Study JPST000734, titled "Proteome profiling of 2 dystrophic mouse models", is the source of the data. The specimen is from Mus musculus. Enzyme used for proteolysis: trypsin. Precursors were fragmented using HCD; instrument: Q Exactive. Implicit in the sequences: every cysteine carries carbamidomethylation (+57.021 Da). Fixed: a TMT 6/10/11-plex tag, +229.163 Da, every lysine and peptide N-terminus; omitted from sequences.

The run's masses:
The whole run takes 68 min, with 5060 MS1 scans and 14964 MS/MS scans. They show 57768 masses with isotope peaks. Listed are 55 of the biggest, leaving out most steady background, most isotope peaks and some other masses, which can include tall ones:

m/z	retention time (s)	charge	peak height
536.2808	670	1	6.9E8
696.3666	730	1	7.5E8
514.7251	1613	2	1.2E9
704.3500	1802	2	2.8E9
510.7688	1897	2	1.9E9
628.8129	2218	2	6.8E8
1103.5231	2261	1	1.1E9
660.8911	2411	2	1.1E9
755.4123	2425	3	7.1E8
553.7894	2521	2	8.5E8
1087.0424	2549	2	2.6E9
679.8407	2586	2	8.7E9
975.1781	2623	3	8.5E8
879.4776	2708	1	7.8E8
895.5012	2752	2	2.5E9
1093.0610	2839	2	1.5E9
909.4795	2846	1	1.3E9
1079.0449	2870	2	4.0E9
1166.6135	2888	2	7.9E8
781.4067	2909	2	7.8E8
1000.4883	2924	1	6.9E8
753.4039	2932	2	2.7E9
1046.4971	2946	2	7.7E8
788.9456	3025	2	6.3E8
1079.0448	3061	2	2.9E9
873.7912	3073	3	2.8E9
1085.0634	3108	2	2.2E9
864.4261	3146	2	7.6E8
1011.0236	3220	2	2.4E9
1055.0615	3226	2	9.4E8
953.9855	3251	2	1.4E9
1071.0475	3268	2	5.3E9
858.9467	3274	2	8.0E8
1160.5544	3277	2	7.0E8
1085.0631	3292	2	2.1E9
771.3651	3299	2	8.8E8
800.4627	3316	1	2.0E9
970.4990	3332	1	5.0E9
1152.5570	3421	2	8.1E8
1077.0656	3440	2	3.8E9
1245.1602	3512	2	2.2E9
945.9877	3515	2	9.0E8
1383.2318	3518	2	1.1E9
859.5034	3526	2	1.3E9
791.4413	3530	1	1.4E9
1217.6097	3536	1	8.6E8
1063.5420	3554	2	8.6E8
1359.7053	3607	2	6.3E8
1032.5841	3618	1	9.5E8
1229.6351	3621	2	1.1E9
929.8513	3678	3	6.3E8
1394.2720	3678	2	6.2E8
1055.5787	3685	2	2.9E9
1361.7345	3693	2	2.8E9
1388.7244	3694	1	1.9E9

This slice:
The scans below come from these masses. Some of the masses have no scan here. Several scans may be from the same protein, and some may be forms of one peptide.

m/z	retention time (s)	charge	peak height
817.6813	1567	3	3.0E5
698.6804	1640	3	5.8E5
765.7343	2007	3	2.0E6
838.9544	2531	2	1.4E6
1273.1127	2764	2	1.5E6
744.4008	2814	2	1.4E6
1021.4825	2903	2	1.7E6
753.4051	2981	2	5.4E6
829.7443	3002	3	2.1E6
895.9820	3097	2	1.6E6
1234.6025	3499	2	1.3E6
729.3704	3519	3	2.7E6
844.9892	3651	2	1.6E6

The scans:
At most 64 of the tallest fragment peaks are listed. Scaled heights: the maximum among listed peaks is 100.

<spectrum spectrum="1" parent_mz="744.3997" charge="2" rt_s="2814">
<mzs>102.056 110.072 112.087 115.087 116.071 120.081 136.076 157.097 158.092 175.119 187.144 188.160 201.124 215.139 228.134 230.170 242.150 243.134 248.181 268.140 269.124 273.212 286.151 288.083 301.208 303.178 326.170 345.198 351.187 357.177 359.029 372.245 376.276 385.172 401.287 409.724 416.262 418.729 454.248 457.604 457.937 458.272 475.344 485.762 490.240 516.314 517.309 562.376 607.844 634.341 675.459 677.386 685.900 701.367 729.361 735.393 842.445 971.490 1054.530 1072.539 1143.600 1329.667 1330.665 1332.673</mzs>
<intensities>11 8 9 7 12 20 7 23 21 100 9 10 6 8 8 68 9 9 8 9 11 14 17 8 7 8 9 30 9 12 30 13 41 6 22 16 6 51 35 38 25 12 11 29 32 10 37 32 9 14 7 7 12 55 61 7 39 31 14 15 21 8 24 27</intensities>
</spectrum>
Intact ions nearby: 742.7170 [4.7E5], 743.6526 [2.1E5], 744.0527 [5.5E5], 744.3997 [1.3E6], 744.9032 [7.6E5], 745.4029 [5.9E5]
Fragment ions:
102.056 → immonium E
112.087 → immonium R-NH3
158.092 → y1-NH3
175.119 → y1
230.170 → cleaved tag
286.151 → y2-NH3
303.178 → y2
345.198 → b1
385.172 → internal SD[Dehydrated]SI
416.262 → y3
517.309 → y4
701.367 → a5
729.361 → b5
735.393 → p-H2O 2+
842.445 → b6
971.490 → b7
1054.530 → b8-H2O
1072.539 → b8
1143.600 → y10
Proposed sequence: DSD[Dehydrated]SILETLQR
Estimated confidence: 50%
Runners-up: DSDS[Dehydrated]ILETLQR (20%); DS[Dehydrated]DSILETLQR (20%)
The doubt is over which residue is modified.
From: NADH dehydrogenase [ubiquinone] flavoprotein 2, mitochondrial (Ndufv2, Q9D6J6)

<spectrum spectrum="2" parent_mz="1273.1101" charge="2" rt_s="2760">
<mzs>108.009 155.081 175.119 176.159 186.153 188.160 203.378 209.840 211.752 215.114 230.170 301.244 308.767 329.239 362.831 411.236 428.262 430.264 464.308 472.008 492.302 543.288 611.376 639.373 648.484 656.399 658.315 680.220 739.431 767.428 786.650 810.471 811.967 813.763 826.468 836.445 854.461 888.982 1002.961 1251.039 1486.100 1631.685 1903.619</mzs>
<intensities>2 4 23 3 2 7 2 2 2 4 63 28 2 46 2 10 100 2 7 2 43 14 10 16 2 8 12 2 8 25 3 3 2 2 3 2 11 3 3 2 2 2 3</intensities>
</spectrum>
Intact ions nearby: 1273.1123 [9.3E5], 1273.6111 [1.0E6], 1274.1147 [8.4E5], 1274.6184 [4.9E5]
Fragment ions:
155.081 → internal PG
175.119 → y1
230.170 → cleaved tag
301.244 → a1
329.239 → b1
411.236 → y4-NH3
428.262 → y4
464.308 → a2
492.302 → b2
543.288 → y5
611.376 → a3
639.373 → b3
658.315 → y6
739.431 → a4
767.428 → b4
826.468 → a5
836.445 → b5-H2O
854.461 → b5
Proposed sequence: VYFQSPPGAAGEGPGGADDDGPVR
Estimated confidence: 90%
From: Protein phosphatase 1 regulatory subunit 14B (Ppp1r14b, Q62084)

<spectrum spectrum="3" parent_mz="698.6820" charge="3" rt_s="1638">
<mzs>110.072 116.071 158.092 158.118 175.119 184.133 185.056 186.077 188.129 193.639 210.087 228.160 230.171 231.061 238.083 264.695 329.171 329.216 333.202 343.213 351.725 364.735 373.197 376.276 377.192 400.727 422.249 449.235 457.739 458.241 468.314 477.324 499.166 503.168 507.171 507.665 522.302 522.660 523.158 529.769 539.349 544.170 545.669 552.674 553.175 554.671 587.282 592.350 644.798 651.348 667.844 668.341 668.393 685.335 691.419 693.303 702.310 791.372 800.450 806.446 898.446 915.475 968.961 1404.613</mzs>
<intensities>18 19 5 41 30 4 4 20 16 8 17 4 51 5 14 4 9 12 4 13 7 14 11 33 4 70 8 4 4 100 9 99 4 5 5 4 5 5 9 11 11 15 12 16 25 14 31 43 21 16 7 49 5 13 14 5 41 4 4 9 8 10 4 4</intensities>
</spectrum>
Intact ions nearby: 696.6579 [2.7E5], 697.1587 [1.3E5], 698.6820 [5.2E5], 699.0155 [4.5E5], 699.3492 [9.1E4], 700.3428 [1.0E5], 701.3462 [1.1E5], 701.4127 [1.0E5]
Fragment ions:
193.639 → b1 2+
230.171 → cleaved tag
231.061 → internal DD
343.213 → b4 2+
376.276 → y1
400.727 → b5 2+
449.235 → b6-H2O 2+
458.241 → b6 2+
468.314 → b2-NH3
477.324 → y2
529.769 → b7 2+
539.349 → b3-NH3
587.282 → b8 2+
592.350 → y3
644.798 → b9 2+
668.393 → b4-NH3
691.419 → y4
693.303 → b10-H2O 2+
702.310 → b10 2+
800.450 → b5
806.446 → y5
898.446 → b6-NH3
915.475 → b6
Proposed sequence: RVAEDDE[Methyl]DDDVDTK
Estimated confidence: 85%
From: Prothymosin alpha (Ptma, P26350)

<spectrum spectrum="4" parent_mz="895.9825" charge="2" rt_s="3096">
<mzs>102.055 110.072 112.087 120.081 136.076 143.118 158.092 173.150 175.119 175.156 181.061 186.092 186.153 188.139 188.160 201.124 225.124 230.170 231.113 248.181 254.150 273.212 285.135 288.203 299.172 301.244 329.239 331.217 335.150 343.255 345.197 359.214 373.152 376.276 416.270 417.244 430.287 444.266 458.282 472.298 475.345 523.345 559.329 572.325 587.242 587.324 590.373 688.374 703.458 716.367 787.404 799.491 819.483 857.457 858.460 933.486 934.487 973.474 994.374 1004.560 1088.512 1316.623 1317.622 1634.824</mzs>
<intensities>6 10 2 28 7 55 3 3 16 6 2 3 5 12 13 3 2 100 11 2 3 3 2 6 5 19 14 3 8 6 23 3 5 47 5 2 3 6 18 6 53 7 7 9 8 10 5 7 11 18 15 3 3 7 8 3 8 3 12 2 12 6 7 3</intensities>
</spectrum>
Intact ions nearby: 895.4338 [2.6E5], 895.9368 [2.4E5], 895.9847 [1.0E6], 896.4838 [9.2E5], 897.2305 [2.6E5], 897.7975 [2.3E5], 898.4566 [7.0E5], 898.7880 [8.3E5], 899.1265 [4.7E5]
Fragment ions:
102.055 → immonium E
230.170 → cleaved tag
301.244 → a1
329.239 → b1
373.152 → internal AWD
376.276 → y1
430.287 → a2
458.282 → b2
475.345 → y2
559.329 → a3
587.324 → b3
590.373 → y3
688.374 → a4
703.458 → y4
716.367 → b4
787.404 → b5
1004.560 → y6
1088.512 → b7
1316.623 → b9
1317.622 → b9 isotope
Proposed sequence: VEEEAWDLDVK
Estimated confidence: 99%
From: Rho guanine nucleotide exchange factor 40 (Arhgef40, Q3UPH7)

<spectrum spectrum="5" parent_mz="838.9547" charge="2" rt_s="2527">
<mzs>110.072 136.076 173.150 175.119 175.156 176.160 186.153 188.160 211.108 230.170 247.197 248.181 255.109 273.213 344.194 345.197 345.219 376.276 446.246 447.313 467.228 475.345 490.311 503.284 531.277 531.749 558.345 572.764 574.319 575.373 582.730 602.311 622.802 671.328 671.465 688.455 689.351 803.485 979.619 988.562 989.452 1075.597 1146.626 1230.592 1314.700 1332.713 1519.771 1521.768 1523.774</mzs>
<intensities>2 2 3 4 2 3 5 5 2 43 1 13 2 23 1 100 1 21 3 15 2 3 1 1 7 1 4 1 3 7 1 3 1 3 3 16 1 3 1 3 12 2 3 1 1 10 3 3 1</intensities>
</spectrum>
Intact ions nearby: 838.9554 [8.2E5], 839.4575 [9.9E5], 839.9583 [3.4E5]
Fragment ions:
230.170 → cleaved tag
345.197 → b1
376.276 → y1
447.313 → y2
503.284 → a2
531.277 → b2
558.345 → y3-NH3
574.319 → a3
575.373 → y3
602.311 → b3
688.455 → y4
689.351 → b4
803.485 → y5
988.562 → y7
989.452 → b7
1075.597 → y8
1146.626 → y9
1230.592 → b9
1314.700 → y10-H2O
1332.713 → y10
Proposed sequence: N[Deamidated]WASGQDLQAK
Estimated confidence: 99%
From: NADH dehydrogenase [ubiquinone] 1 alpha subcomplex subunit 7 (Ndufa7, Q9Z1P6)

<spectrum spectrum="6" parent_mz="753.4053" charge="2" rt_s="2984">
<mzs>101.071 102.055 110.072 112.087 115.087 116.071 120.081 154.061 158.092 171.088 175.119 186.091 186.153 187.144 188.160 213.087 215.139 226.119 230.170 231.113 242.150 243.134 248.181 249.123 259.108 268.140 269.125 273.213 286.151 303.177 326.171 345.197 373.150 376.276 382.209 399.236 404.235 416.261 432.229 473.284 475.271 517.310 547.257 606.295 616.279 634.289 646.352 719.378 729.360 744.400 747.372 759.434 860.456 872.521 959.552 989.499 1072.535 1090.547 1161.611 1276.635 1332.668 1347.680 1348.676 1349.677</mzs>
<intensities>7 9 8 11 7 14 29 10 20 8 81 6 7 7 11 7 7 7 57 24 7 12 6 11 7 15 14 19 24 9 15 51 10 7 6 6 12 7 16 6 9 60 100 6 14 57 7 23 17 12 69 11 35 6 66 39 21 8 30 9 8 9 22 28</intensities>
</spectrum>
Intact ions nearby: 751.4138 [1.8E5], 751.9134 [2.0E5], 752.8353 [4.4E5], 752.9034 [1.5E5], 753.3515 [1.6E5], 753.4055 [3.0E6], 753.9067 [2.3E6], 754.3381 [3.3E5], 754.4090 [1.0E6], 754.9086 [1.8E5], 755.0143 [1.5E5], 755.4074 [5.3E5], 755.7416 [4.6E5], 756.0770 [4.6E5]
Fragment ions:
101.071 → immonium Q
102.055 → immonium E
112.087 → immonium R-NH3
158.092 → y1-NH3
175.119 → y1
187.144 → internal TL-CO
215.139 → internal TL
230.170 → cleaved tag
242.150 → internal LQ
243.134 → internal LE
286.151 → y2-NH3
303.177 → y2
345.197 → b1
399.236 → y3-NH3
404.235 → a2
416.261 → y3
432.229 → b2
517.310 → y4
547.257 → b3
606.295 → a4
616.279 → b4-H2O
634.289 → b4
646.352 → y5
719.378 → a5
729.360 → b5-H2O
744.400 → p-H2O 2+
747.372 → b5
759.434 → y6
860.456 → b6
872.521 → y7
959.552 → y8
989.499 → b7
1072.535 → b8-H2O
1090.547 → b8
1161.611 → y10
Proposed sequence: DSDSILETLQR
Estimated confidence: 99%
From: NADH dehydrogenase [ubiquinone] flavoprotein 2, mitochondrial (Ndufv2, Q9D6J6)

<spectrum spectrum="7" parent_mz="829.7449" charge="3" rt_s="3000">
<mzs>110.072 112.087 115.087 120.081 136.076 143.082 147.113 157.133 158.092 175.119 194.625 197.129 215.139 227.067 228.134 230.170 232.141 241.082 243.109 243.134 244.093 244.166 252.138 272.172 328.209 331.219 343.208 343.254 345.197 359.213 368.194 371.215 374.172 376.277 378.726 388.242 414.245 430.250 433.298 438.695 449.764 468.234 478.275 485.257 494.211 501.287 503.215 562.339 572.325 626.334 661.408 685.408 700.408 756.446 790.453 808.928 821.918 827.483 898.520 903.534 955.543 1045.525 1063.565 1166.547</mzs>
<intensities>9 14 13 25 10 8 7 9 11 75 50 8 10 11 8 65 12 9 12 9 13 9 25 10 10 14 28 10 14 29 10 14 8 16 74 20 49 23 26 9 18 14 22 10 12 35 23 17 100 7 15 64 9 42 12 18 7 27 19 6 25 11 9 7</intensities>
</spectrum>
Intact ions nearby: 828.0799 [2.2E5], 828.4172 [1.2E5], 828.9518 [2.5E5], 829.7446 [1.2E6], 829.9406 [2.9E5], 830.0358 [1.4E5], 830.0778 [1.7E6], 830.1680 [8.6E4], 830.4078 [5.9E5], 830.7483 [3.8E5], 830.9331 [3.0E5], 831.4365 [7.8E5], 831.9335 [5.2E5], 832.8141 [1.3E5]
Fragment ions:
112.087 → immonium R-NH3
115.087 → internal AA-CO
143.082 → internal AA
158.092 → y1-NH3
175.119 → y1
194.625 → y3 2+
228.134 → internal AGV
230.170 → cleaved tag
243.134 → y4-H2O 2+
252.138 → y4 2+
331.219 → y2
359.213 → b1
371.215 → y3-NH3
374.172 → y6 2+
388.242 → y3
430.250 → b2
438.695 → y7 2+
485.257 → y4-H2O
494.211 → y8-H2O 2+
501.287 → b3
503.215 → y8 2+
572.325 → b4
685.408 → b5
756.446 → b6
827.483 → b7
898.520 → b8
955.543 → b9
Proposed sequence: EAAALAAAGVALEDEEEDDGRR
Estimated confidence: 99%
From: Protein DENND6A (Dennd6a, Q8BH65)

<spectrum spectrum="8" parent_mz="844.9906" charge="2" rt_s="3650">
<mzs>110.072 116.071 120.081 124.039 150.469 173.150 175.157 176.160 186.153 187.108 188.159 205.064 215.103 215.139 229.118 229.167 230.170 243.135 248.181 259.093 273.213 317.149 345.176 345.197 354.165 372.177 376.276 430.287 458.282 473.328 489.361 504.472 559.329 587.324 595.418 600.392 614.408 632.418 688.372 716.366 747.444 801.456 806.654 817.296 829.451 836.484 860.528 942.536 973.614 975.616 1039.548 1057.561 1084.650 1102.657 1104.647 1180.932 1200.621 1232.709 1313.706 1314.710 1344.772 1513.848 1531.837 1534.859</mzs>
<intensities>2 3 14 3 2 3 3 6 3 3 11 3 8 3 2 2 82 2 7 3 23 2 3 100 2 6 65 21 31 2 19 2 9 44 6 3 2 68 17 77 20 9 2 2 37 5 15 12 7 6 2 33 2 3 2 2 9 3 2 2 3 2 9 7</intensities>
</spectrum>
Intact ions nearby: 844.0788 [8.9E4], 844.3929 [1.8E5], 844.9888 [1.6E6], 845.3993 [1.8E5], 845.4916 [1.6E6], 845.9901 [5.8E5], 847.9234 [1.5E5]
Fragment ions:
215.139 → internal IE-CO
229.118 → internal ID
230.170 → cleaved tag
243.135 → internal IE
259.093 → internal EE
345.197 → b1
354.165 → internal IEE-H2O
372.177 → internal IEE
376.276 → y1
430.287 → a2
458.282 → b2
489.361 → y2
559.329 → a3
587.324 → b3
614.408 → y3-H2O
632.418 → y3
688.372 → a4
716.366 → b4
747.444 → y4
801.456 → a5
829.451 → b5
836.484 → p-NH3 2+
860.528 → y5
942.536 → b6
973.614 → y6
1039.548 → b7-H2O
1057.561 → b7
1084.650 → y7-H2O
1102.657 → y7
1200.621 → b8
1313.706 → b9
1314.710 → b9 isotope
1344.772 → y9
Proposed sequence: DIEEIIDE[Methyl]LK
Estimated confidence: 90%
From: NADH dehydrogenase [ubiquinone] flavoprotein 2, mitochondrial (Ndufv2, Q9D6J6)

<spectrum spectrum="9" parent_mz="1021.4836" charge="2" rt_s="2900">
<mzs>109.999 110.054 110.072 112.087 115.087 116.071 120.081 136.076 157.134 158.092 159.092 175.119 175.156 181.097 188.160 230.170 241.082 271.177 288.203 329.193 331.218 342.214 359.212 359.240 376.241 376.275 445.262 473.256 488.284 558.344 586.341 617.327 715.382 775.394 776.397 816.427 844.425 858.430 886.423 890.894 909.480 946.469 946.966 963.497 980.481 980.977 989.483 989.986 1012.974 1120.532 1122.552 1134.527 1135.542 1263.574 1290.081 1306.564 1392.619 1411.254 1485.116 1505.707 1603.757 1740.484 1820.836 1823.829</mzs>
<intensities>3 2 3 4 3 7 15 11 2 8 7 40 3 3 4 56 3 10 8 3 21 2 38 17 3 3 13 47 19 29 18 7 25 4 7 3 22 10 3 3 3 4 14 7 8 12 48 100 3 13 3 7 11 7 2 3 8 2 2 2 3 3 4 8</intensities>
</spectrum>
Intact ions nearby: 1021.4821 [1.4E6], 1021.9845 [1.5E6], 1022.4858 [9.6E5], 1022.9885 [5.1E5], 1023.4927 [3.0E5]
Fragment ions:
112.087 → immonium R-NH3
120.081 → immonium F
158.092 → y1-NH3
175.119 → y1
230.170 → cleaved tag
271.177 → y2-NH3
288.203 → y2
331.218 → a1
342.214 → y3-NH3
359.212 → b1
359.240 → y3
445.262 → a2
473.256 → b2
488.284 → y4
558.344 → a3
586.341 → b3
617.327 → y5
715.382 → b4
775.394 → y7
816.427 → a5
844.425 → b5
858.430 → y8-CH4SO
989.483 → p-CH4SO 2+
989.986 → p-CH4SO 2+ isotope
1012.974 → p-NH3 2+
1120.532 → b7
1505.707 → y13-CH4SO
Proposed sequence: ENIEEFEM[Oxidation]GTEEAIR
Estimated confidence: 99%
From: Armadillo repeat-containing protein 6 (Armc6, Q8BNU0)

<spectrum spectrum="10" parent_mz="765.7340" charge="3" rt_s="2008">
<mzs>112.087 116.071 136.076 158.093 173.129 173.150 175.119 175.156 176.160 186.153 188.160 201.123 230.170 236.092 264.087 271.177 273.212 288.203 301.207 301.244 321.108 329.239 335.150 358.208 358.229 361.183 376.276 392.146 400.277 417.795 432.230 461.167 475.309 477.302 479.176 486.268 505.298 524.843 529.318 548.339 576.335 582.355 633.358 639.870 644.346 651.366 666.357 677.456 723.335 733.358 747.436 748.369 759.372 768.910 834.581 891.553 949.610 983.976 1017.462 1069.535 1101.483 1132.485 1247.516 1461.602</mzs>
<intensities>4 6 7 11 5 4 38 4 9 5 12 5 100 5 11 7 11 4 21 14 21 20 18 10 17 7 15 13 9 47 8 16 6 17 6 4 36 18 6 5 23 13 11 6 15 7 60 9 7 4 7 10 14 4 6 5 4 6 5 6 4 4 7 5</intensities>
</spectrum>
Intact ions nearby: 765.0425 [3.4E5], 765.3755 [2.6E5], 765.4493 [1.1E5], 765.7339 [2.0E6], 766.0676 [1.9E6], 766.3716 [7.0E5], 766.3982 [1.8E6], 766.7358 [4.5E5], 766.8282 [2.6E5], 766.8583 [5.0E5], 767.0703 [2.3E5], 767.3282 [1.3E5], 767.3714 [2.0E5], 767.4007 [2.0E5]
Fragment ions:
230.170 → cleaved tag
301.244 → a1
329.239 → b1
376.276 → y1
400.277 → b2
417.795 → y3 2+
475.309 → y4 2+
524.843 → y5 2+
529.318 → b3
582.355 → y6 2+
639.870 → y7 2+
644.346 → b4
759.372 → b5
768.910 → y9 2+
834.581 → y3
949.610 → y4
983.976 → y13 2+
1017.462 → b7
1132.485 → b8
1247.516 → b9
1461.602 → b11
Proposed sequence: VAEDDE[Methyl]DDDVDTKK
Estimated confidence: 70%
Runners-up: VAEDDED[Methyl]DDVDTKK (15%)
The doubt is over which residue is modified.
From: Prothymosin alpha (Ptma, P26350)

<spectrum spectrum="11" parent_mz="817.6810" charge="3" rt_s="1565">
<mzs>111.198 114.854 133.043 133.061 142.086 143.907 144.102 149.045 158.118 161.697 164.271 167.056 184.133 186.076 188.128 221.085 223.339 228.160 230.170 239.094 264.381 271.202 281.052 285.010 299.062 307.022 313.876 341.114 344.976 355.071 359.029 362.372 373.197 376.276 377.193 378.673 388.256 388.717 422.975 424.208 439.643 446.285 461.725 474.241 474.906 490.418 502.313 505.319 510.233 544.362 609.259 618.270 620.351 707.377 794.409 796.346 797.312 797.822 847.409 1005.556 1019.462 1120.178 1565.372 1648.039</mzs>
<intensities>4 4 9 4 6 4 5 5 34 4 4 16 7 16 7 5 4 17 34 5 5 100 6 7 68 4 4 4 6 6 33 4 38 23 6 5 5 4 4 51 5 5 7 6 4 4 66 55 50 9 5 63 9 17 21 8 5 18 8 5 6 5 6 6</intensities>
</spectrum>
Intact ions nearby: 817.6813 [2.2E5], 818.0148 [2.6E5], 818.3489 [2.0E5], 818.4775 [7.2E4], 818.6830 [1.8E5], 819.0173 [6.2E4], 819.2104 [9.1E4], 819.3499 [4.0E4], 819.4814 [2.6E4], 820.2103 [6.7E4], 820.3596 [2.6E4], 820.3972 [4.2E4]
Fragment ions:
133.043 → immonium C(cam)
230.170 → cleaved tag
376.276 → y1
388.256 → a1
424.208 → b4 2+
505.319 → y2
510.233 → b6 2+
544.362 → a2
609.259 → b8-H2O 2+
618.270 → b8 2+
620.351 → y3
707.377 → y4
794.409 → y5
796.346 → p-CH4SO 3+
847.409 → b4
1019.462 → b6
Proposed sequence: WRCDGDTDCM[Oxidation]DSSDEK
Estimated confidence: 99%
From: Prolow-density lipoprotein receptor-related protein 1 (Lrp1, Q91ZX7)

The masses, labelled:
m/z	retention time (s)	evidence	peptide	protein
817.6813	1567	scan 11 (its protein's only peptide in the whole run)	WRCDGDTDCM[Oxidation]DSSDEK	Lrp1 (rests on one peptide)
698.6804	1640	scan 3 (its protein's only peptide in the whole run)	RVAEDDE[Methyl]DDDVDTK	Ptma (rests on one peptide)
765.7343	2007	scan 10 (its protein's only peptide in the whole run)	VAEDDE[Methyl]DDDVDTKK (site uncertain)	Ptma (rests on one peptide)
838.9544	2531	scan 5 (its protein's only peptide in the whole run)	N[Deamidated]WASGQDLQAK	Ndufa7 (rests on one peptide)
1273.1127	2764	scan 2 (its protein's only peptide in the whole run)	VYFQSPPGAAGEGPGGADDDGPVR	Ppp1r14b (rests on one peptide)
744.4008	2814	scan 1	DSD[Dehydrated]SILETLQR (site uncertain)	Ndufv2
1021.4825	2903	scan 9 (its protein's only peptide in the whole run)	ENIEEFEM[Oxidation]GTEEAIR	Armc6 (rests on one peptide)
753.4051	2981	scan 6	DSDSILETLQR	Ndufv2
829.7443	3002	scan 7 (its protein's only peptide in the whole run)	EAAALAAAGVALEDEEEDDGRR	Dennd6a (rests on one peptide)
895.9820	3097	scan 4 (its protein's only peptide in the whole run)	VEEEAWDLDVK	Arhgef40 (rests on one peptide)
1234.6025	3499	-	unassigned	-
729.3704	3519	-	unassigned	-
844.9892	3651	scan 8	DIEEIIDE[Methyl]LK	Ndufv2

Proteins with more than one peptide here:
- Scans 1, 6 and 8: 2 peptides of NADH dehydrogenase [ubiquinone] flavoprotein 2, mitochondrial (Ndufv2, Q9D6J6). These scans cover residues 143-153 and 199-208 of its 248 residues.
- Scans 3 and 10: 2 peptides of Prothymosin alpha (Ptma, P26350). These scans cover residues 90-104 of its 111 residues.